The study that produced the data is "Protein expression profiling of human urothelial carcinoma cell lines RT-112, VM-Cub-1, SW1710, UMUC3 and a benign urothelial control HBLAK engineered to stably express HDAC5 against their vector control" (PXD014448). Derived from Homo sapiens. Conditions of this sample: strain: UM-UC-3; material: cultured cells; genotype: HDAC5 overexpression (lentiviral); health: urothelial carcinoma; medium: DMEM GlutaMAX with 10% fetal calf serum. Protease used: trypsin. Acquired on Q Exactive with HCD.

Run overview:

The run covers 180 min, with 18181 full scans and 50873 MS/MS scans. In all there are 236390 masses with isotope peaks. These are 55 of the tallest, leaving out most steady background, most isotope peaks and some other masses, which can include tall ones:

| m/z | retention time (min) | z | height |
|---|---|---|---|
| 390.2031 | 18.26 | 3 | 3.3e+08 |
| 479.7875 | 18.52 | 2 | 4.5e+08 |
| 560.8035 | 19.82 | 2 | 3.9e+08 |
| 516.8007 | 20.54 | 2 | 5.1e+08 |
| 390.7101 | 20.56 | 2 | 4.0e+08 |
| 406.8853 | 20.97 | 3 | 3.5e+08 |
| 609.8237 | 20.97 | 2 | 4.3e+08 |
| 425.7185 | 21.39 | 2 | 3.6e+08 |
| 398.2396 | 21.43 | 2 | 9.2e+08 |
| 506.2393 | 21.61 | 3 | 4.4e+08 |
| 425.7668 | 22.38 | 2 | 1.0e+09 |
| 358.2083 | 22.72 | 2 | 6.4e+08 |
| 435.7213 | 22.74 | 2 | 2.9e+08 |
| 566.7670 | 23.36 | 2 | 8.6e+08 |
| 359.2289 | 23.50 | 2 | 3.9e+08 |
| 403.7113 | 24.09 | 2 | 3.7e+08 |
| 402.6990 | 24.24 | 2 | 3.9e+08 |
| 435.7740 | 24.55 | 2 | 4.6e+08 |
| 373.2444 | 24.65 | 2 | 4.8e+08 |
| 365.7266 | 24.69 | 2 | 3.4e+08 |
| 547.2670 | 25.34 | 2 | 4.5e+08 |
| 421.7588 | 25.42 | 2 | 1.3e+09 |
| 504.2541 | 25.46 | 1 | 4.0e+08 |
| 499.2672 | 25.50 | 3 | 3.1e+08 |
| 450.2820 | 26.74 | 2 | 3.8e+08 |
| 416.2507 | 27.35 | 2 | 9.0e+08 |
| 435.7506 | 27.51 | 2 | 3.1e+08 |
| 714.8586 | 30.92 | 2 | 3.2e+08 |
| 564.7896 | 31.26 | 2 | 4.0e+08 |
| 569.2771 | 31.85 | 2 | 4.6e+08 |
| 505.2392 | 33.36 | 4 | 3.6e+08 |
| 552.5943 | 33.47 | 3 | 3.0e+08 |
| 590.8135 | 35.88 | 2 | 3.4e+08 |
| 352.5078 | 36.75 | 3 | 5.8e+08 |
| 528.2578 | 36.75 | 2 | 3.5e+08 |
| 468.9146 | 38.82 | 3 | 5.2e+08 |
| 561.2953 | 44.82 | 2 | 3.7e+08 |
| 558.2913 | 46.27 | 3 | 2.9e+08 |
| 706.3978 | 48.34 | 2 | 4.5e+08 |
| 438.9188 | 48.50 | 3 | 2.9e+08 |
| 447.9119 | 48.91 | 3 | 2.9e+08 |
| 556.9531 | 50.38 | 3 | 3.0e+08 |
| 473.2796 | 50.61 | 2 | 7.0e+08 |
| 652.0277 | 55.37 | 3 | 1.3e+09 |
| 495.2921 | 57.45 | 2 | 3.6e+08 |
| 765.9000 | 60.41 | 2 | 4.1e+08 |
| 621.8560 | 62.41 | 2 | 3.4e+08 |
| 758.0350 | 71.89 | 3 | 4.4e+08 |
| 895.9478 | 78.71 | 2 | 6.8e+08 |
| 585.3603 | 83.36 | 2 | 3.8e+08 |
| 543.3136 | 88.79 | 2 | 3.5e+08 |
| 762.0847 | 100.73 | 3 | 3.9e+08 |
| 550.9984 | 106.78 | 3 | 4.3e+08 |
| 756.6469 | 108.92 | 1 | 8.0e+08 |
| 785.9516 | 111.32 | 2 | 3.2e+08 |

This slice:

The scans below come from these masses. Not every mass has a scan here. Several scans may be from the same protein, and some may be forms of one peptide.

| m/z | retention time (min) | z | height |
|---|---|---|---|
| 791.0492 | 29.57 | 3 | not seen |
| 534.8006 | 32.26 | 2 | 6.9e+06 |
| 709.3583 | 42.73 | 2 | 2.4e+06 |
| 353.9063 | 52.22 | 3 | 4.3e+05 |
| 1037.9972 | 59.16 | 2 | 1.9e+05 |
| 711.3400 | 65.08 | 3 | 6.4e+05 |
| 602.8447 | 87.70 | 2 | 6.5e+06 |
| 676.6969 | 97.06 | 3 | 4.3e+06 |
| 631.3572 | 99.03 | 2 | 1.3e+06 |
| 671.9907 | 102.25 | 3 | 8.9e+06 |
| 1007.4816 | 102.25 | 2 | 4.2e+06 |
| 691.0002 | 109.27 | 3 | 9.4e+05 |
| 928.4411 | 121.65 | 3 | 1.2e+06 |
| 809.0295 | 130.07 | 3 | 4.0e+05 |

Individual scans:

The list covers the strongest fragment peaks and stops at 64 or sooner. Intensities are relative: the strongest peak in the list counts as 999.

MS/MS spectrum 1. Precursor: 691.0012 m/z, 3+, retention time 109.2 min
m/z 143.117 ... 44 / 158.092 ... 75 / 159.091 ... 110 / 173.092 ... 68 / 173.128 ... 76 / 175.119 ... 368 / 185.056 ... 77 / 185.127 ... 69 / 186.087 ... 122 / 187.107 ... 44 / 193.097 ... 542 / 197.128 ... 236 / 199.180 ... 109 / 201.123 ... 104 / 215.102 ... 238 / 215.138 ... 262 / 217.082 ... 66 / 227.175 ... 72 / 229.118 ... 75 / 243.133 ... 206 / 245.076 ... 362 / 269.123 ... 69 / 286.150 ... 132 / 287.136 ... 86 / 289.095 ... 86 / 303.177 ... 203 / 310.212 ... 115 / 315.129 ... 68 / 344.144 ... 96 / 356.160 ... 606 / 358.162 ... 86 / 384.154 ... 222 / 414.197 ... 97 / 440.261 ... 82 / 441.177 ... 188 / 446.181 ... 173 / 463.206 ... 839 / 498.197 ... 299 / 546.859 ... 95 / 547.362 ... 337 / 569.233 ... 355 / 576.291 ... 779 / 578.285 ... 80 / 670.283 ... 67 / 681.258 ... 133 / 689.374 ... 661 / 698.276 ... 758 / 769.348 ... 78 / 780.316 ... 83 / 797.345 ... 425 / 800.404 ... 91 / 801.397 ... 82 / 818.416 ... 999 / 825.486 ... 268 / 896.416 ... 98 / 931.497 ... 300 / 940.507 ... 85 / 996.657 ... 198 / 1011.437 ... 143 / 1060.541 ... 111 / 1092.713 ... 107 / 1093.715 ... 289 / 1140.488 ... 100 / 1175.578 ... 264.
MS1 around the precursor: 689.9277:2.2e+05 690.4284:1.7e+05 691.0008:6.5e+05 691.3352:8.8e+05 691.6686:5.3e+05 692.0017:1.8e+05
Top candidate: [+57.0215]-YYGGAEVVDEIELLC[+57.0215]QR
Certainty: moderate
From: Serine hydroxymethyltransferase, mitochondrial (SHMT2, P34897), if the peptide is right
Annotated peaks:
158.092 y1-NH3
175.119 y1
186.087 int(GGA)
187.107 int(VD-CO)
193.097 a1
199.180 int(LL-CO)
201.123 int(EV-CO)
215.102 int(VD)
215.138 int(EI-CO)
217.082 int(DE-CO)
227.175 int(LL)
229.118 int(EV)
243.133 int(EI)
245.076 int(DE)
286.150 y2-NH3
289.095 int(C[+57.0215]Q)
303.177 y2
315.129 int(GGAE)
344.144 int(VDE)
356.160 a2
358.162 int(DEI)
384.154 b2
441.177 b3
446.181 y3-NH3
463.206 y3
498.197 b4
569.233 b5
576.291 y4
670.283 a6
689.374 y5
698.276 b6
769.348 a7
797.345 b7
800.404 y6-H2O
801.397 y6-NH3
818.416 y6
896.416 b8
931.497 y7
1011.437 b9
1060.541 y8
1140.488 b10
1175.578 y9

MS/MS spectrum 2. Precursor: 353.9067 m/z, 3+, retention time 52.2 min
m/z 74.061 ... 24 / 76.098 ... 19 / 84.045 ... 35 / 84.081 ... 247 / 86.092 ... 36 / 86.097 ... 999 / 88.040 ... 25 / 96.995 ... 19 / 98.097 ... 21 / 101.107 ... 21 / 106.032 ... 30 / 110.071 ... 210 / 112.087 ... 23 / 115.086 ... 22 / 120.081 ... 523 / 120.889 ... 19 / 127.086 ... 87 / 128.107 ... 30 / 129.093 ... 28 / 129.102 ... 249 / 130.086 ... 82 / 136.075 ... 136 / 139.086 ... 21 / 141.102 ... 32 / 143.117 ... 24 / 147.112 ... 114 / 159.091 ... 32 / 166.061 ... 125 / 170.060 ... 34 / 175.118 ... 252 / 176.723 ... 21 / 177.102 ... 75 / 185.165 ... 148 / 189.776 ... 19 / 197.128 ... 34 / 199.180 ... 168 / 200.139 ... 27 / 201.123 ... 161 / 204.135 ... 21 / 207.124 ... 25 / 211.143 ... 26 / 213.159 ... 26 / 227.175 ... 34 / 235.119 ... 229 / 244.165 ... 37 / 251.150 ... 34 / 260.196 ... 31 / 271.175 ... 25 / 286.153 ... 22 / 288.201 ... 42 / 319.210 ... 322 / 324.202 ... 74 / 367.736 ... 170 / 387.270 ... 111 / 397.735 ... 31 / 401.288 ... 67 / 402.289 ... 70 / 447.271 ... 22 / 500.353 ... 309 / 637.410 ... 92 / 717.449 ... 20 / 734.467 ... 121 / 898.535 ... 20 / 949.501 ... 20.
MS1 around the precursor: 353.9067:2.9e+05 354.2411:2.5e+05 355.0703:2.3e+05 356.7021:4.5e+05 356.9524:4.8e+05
Top candidate: VLIPHLVIR
Certainty: very high
From: Serine-protein kinase ATM (ATM, Q13315)
Annotated peaks:
86.097 Imm-L/I
110.071 Imm-H
112.087 Imm-R-NH3
175.118 y1
185.165 a2
199.180 int(LI-CO)
207.124 int(PH-CO)
211.143 int(IP)
213.159 b2
227.175 int(LI)
235.119 int(PH)
251.150 int(HL)
271.175 y2-NH3
288.201 y2
319.210 y5++
367.736 y6++
387.270 y3
447.271 int(PHLV)
500.353 y4
637.410 y5
734.467 y6

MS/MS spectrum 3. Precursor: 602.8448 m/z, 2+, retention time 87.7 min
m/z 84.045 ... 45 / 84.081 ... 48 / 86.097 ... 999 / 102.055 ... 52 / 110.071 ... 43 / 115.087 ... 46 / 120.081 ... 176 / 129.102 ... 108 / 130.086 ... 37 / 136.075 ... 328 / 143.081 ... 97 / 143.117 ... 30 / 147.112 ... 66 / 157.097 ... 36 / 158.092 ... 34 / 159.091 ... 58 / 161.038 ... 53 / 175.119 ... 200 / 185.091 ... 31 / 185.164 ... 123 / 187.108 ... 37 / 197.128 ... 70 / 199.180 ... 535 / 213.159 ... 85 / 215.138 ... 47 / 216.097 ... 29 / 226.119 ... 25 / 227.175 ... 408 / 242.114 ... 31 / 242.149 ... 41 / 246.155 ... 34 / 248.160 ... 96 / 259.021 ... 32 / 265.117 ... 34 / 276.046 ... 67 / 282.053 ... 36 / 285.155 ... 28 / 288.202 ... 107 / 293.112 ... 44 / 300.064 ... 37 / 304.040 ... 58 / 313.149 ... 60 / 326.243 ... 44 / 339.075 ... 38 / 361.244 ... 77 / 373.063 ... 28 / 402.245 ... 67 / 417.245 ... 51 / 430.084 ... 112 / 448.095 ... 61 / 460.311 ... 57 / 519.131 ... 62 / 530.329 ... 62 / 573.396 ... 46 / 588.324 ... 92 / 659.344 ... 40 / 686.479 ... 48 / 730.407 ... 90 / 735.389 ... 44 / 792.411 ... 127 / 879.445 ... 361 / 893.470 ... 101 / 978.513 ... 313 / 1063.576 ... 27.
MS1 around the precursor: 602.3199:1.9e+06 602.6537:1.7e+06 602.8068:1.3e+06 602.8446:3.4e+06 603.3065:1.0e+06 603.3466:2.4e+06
Top candidate: LLVSGFWGVAR
Certainty: very high
From: 7-dehydrocholesterol reductase (DHCR7, Q9UBM7)
Annotated peaks:
86.097 Imm-L/I
120.081 Imm-F
129.102 int(GV-CO)
157.097 int(GV)
158.092 y1-NH3
159.091 Imm-W
175.119 y1
185.164 int(LV-CO)
187.108 int(VS)
199.180 a2
213.159 int(LV)
227.175 b2
246.155 y2
326.243 b3
402.245 y4
588.324 y5
735.389 y6
792.411 y7
879.445 y8
978.513 y9

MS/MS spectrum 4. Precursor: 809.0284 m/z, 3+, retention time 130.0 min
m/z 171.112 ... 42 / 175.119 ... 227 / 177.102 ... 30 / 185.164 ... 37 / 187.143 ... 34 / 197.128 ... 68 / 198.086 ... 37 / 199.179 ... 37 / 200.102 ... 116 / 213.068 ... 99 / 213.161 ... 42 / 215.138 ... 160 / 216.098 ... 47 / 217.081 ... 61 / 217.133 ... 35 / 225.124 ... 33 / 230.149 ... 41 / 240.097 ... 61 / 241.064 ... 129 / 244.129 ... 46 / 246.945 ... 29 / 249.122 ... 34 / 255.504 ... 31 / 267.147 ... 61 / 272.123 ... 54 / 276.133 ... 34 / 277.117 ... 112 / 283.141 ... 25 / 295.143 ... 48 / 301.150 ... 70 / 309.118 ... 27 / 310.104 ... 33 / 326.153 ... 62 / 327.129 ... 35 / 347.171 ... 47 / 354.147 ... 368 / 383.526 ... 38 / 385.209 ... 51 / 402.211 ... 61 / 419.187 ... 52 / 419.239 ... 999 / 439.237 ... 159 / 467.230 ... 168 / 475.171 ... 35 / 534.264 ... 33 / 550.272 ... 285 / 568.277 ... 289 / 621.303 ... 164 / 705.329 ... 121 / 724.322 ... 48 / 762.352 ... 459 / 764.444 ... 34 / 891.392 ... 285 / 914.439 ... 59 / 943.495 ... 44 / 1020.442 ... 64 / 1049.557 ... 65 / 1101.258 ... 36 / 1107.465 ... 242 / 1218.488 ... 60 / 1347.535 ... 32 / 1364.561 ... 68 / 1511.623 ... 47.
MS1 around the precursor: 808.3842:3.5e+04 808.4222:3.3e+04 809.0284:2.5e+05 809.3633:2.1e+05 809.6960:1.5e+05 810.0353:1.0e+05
Top candidate: C[+39.9949]PLLTAQFFEQSEEGGNDPFR
Certainty: moderate
From: Glomulin (GLMN, Q92990), if the peptide is right
Annotated peaks:
175.119 y1
187.143 int(LT-CO)
197.128 int(LT-H2O)
198.086 int(QS-H2O)
200.102 int(AQ)
213.068 a2
215.138 int(LT)
216.098 int(QS)
217.081 int(SE)
241.064 b2
249.122 int(FE-CO)
267.147 int(FF-CO)
276.133 int(QF)
277.117 int(FE)
283.141 int(TAQ-H2O)
295.143 int(FF)
301.150 int(TAQ)
326.153 a3
327.129 int(NDP)
347.171 int(AQF)
354.147 b3
402.211 y3-NH3
419.239 y3
439.237 a4
467.230 b4
534.264 y4
550.272 b5-H2O
568.277 b5
621.303 b6-H2O
705.329 y6
762.352 y7
891.392 y8
914.439 b8
1020.442 y9
1107.465 y10
1218.488 y11-NH3
1347.535 y12-NH3
1364.561 y12
1511.623 y13

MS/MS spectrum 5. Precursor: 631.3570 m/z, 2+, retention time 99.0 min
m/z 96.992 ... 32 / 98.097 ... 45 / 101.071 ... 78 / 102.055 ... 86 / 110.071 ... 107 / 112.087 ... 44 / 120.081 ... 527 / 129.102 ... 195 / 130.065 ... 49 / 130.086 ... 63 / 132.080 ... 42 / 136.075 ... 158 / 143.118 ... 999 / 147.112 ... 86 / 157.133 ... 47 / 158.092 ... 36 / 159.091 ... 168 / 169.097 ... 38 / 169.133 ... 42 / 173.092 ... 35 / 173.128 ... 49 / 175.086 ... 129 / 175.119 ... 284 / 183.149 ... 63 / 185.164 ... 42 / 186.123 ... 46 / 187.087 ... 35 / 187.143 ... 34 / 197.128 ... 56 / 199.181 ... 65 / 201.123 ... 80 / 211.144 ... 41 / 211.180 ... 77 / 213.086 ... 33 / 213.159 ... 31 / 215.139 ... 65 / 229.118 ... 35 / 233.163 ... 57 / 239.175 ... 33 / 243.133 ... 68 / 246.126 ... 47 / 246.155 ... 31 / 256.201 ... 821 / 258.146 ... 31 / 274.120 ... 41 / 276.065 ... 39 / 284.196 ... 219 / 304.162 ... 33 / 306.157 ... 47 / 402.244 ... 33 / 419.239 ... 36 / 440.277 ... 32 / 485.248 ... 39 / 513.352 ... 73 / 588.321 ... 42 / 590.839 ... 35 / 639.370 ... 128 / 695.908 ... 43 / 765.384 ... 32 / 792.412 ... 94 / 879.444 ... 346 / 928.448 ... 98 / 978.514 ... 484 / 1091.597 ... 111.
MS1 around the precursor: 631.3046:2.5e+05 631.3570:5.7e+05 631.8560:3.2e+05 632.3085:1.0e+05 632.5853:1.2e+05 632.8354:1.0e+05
Compared with scan 3, the neutral mass is about 57.02 Da heavier. The peaks in common include that scan's y1, y2, y4, y5, y7, y8 and y9. Shifted by that mass: scan 3's b2 to 284.196.
Top candidate: [+57.0215]-LLVSGFWGVAR
Certainty: high
From: 7-dehydrocholesterol reductase (DHCR7, Q9UBM7)
Annotated peaks:
112.087 Imm-R-NH3
120.081 Imm-F
143.118 a1
158.092 y1-NH3
159.091 Imm-W
175.119 y1
185.164 int(LV-CO)
213.159 int(LV)
246.155 y2
256.201 a2
284.196 b2
402.244 y4
588.321 y5
792.412 y7
879.444 y8
978.514 y9
1091.597 y10

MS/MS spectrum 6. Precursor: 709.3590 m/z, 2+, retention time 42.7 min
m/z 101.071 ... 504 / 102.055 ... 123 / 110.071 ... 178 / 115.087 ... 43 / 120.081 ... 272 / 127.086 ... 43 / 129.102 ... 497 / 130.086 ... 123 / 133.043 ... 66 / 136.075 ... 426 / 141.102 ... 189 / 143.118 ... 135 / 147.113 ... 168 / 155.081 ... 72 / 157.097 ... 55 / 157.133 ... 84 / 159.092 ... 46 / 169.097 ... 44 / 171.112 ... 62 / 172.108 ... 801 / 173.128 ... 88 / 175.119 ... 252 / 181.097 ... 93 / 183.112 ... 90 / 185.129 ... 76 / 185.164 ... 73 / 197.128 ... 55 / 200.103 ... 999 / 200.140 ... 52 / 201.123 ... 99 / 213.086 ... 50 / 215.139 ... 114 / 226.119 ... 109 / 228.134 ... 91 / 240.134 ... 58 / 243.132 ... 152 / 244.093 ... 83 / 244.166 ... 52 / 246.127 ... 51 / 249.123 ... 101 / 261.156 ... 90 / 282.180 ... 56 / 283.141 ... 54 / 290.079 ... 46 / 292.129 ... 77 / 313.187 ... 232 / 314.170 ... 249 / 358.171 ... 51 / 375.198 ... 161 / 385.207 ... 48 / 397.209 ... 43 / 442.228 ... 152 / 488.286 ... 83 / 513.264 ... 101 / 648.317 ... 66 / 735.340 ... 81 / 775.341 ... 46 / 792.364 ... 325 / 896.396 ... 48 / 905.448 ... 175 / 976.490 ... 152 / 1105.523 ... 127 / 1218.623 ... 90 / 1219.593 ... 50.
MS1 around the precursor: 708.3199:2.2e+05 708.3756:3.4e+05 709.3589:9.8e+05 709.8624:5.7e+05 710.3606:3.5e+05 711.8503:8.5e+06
Top candidate: [+57.0215]-AALEALGSC[+57.0215]LNNK
Certainty: moderate
From: Serine hydroxymethyltransferase, mitochondrial (SHMT2, P34897), if the peptide is right
Annotated peaks:
101.071 a1
102.055 Imm-E
129.102 y1-H2O
130.086 y1-NH3
133.043 Imm-C(cam)
143.118 int(LG-CO)
147.113 y1
157.133 int(AL-CO)
171.112 int(LG)
172.108 a2
185.129 int(AL)
200.103 b2
200.140 int(LN-CO)
215.139 int(LE-CO)
228.134 int(LN)
243.132 int(LE)
261.156 y2
313.187 b3
314.170 int(ALE)
358.171 y3-NH3
375.198 y3
385.207 int(ALEA)
442.228 b4
488.286 y4
513.264 b5
648.317 y5
735.340 y6
775.341 y7-NH3
792.364 y7
905.448 y8
976.490 y9
1105.523 y10
1218.623 y11

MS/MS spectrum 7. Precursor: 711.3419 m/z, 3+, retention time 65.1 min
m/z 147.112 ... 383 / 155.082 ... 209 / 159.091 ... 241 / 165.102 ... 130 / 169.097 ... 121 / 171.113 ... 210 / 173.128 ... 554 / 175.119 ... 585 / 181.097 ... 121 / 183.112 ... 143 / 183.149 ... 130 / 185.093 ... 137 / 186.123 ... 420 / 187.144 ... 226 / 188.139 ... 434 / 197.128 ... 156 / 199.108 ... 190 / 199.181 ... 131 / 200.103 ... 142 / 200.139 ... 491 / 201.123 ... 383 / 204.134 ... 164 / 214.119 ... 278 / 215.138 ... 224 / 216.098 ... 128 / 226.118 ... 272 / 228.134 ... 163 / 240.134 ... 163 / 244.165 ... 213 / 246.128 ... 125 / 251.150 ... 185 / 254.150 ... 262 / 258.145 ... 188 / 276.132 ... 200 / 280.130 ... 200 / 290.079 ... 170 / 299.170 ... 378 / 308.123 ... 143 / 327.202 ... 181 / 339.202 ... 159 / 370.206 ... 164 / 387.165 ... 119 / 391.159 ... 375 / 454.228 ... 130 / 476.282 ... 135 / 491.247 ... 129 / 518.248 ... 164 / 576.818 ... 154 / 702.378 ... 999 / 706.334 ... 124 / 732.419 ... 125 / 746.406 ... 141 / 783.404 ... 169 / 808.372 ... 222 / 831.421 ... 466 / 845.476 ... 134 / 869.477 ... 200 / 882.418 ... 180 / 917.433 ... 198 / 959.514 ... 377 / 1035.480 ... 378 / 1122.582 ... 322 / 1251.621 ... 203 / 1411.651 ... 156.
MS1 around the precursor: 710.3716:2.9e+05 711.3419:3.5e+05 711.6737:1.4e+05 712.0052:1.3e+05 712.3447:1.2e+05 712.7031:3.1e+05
Top candidate: [+57.0215]-LQAFGFC[+57.0215]EYKEPESTLR
Certainty: high
From: RNA-binding protein 25 (RBM25, P49756)
Annotated peaks:
171.113 b1
175.119 y1
186.123 y3-H2O++
276.132 int(AFG)
299.170 b2
370.206 b3
476.282 y4
702.378 y6
706.334 y11++
808.372 y13++
831.421 y7
917.433 y15++
959.514 y8
1122.582 y9
1251.621 y10
1411.651 y11

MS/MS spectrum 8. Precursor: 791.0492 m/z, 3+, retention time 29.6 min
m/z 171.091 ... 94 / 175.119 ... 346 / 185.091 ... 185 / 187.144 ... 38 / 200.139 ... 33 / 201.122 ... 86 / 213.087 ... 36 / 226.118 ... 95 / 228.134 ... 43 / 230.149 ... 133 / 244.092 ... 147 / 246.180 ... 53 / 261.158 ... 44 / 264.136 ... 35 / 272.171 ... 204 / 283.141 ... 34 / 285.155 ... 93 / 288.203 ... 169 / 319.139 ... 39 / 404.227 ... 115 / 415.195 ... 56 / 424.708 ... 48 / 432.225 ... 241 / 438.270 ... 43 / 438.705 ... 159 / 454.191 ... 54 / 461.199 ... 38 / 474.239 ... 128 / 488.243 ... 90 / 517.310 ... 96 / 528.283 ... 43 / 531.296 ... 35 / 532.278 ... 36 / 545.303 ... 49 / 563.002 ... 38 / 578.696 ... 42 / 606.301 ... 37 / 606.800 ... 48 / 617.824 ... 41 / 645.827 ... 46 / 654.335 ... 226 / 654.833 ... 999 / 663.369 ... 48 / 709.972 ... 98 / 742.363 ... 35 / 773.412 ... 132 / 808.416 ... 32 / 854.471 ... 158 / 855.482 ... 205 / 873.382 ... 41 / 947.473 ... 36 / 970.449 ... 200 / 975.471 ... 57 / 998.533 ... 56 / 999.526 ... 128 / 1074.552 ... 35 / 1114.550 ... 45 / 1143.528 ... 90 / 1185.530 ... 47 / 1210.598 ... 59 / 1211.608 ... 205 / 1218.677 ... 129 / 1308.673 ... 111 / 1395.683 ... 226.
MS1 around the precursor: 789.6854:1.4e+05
Top candidate: GRGGEHGPQVPLSQPPEDELDR via the M+1 peak
Certainty: high
From: Thyroid receptor-interacting protein 6 (TRIP6, Q15654)
Annotated peaks:
175.119 y1
438.705 b9++
488.243 b10++
532.278 y4
873.382 y7
947.473 a10
970.449 y8
975.471 b10
1185.530 y10
1395.683 y12

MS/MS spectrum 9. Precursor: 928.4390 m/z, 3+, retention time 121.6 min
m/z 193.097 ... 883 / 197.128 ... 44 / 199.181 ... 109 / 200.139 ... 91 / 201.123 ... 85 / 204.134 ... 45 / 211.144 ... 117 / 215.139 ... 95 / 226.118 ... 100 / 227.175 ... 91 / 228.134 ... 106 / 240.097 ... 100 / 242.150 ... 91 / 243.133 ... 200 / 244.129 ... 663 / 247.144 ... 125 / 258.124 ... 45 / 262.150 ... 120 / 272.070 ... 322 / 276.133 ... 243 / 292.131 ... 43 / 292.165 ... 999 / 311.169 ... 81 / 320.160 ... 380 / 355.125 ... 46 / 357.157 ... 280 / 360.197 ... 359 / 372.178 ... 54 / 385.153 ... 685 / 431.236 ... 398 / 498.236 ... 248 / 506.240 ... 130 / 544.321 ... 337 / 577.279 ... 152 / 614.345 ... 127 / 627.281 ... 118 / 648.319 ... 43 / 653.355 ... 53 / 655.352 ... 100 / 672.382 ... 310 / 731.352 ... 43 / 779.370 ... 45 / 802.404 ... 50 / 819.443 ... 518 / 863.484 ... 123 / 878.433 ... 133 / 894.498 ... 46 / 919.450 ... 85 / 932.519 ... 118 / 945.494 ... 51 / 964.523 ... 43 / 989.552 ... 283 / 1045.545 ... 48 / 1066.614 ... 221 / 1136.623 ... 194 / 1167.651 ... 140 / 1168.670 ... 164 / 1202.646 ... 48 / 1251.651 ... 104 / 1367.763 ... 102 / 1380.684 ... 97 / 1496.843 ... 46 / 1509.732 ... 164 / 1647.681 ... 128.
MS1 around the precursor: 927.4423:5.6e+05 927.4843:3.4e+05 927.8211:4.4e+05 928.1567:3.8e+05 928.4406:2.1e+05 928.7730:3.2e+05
Top candidate: C[+57.0215]Q[-17.0265]ILEEQDFKEEDFGLFQLAGQR
Certainty: moderate
From: Glomulin (GLMN, Q92990), if the peptide is right
Annotated peaks:
199.181 int(IL-CO)
215.139 int(LE-CO)
227.175 int(IL)
242.150 int(QL)
243.133 int(LE)
272.070 b2
276.133 int(FQ)
357.157 a3
360.197 y3
372.178 int(LEE)
385.153 b3
431.236 y4
498.236 b4
544.321 y5
627.281 b5
655.352 y6-NH3
672.382 y6
819.443 y7
932.519 y8
989.552 y9
1136.623 y10
1251.651 y11
1380.684 y12
1509.732 y13
1647.681 b13

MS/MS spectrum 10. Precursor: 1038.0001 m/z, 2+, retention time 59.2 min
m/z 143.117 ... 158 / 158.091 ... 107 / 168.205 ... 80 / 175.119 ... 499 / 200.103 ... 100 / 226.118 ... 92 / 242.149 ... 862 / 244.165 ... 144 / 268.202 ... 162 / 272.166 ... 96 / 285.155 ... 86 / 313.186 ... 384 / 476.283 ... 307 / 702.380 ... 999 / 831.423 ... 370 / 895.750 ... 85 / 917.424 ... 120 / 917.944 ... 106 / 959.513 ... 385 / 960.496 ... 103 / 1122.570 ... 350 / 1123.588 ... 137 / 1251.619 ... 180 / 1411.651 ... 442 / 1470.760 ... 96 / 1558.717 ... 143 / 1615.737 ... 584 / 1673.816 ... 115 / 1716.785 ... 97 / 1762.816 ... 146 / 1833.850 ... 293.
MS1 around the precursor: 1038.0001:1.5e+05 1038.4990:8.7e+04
Against scan 7, the neutral mass is about 57.02 Da lighter. Shared peaks include that scan's y4, y6, y7, y8, y9, y10, y11 and y15++. Shifted by that mass: scan 7's b2 to 242.149, b3 to 313.186.
Top candidate: LQAFGFC[+57.0215]EYKEPESTLR
Certainty: very high
From: RNA-binding protein 25 (RBM25, P49756)
Annotated peaks:
158.091 y1-NH3
175.119 y1
200.103 int(QA)
242.149 b2
313.186 b3
476.283 y4
702.380 y6
831.423 y7
917.424 y15++
959.513 y8
1122.570 y9
1251.619 y10
1411.651 y11
1558.717 y12
1615.737 y13
1762.816 y14
1833.850 y15

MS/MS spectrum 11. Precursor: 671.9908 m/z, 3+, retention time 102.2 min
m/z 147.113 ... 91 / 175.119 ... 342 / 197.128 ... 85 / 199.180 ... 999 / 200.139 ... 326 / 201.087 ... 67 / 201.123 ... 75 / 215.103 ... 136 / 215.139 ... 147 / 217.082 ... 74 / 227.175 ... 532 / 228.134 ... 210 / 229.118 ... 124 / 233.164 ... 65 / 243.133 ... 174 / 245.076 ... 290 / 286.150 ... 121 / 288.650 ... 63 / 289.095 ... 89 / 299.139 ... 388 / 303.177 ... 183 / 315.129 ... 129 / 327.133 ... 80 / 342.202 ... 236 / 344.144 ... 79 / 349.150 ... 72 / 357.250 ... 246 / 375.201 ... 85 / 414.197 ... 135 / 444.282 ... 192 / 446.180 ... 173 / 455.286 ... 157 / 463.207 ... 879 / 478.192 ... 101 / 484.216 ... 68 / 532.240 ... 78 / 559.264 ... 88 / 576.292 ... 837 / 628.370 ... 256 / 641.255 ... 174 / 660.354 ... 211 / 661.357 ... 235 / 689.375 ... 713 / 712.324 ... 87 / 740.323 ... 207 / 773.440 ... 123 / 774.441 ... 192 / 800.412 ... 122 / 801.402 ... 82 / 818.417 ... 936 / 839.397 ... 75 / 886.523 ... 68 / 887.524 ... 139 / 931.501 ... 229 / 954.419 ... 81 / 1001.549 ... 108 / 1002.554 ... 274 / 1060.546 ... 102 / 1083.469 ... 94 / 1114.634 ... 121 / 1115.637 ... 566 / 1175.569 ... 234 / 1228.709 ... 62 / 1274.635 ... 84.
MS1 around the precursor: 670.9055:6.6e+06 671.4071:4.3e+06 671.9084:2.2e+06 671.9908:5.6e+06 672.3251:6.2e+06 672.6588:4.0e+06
Top candidate: YYGGAEVVDEIELLC[+57.0215]QR
Certainty: very high
From: Serine hydroxymethyltransferase, mitochondrial (SHMT2, P34897)
Annotated peaks:
175.119 y1
201.087 int(AE)
201.123 int(EV-CO)
215.103 int(VD)
215.139 int(EI-CO)
217.082 int(DE-CO)
229.118 int(EV)
243.133 int(EI)
245.076 int(DE)
286.150 y2-NH3
288.650 y4++
289.095 int(C[+57.0215]Q)
299.139 a2
303.177 y2
315.129 int(GGAE)
327.133 b2
344.144 int(VDE)
349.150 int(YGGA)
446.180 y3-NH3
463.207 y3
559.264 y4-NH3
576.292 y4
641.255 b6
689.375 y5
712.324 a7
740.323 b7
800.412 y6-H2O
818.417 y6
839.397 b8
931.501 y7
954.419 b9
1060.546 y8
1083.469 b10
1175.569 y9
1274.635 y10
Looks chimeric with: IILDLISESPIK, 2+, precursor 670.90. Ions: y1 147.113, b2 227.175, y3 357.250, y4 444.282, b4 455.286, y6 660.354, y7 773.440, y8 886.523, y9 1001.549, y10 1114.634

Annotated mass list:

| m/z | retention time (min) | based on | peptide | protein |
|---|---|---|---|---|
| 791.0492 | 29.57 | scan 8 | GRGGEHGPQVPLSQPPEDELDR via the M+1 peak | TRIP6 |
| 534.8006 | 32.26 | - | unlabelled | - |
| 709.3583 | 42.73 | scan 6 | [+57.0215]-AALEALGSC[+57.0215]LNNK (uncertain) | SHMT2, if the peptide is right |
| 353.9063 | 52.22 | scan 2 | VLIPHLVIR | ATM |
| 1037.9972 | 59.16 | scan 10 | LQAFGFC[+57.0215]EYKEPESTLR | RBM25 |
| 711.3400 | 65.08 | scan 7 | [+57.0215]-LQAFGFC[+57.0215]EYKEPESTLR | RBM25 |
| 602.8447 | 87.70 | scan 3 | LLVSGFWGVAR | DHCR7 |
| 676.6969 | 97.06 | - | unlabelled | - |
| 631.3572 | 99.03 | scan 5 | [+57.0215]-LLVSGFWGVAR | DHCR7 |
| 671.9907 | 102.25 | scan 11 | YYGGAEVVDEIELLC[+57.0215]QR | SHMT2 |
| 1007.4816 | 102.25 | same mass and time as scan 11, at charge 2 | YYGGAEVVDEIELLC[+57.0215]QR | SHMT2 |
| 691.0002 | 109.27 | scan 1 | [+57.0215]-YYGGAEVVDEIELLC[+57.0215]QR (uncertain) | SHMT2, if the peptide is right |
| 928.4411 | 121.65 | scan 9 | C[+57.0215]Q[-17.0265]ILEEQDFKEEDFGLFQLAGQR (uncertain) | GLMN, if the peptide is right |
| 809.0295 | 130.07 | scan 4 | C[+39.9949]PLLTAQFFEQSEEGGNDPFR (uncertain) | GLMN, if the peptide is right |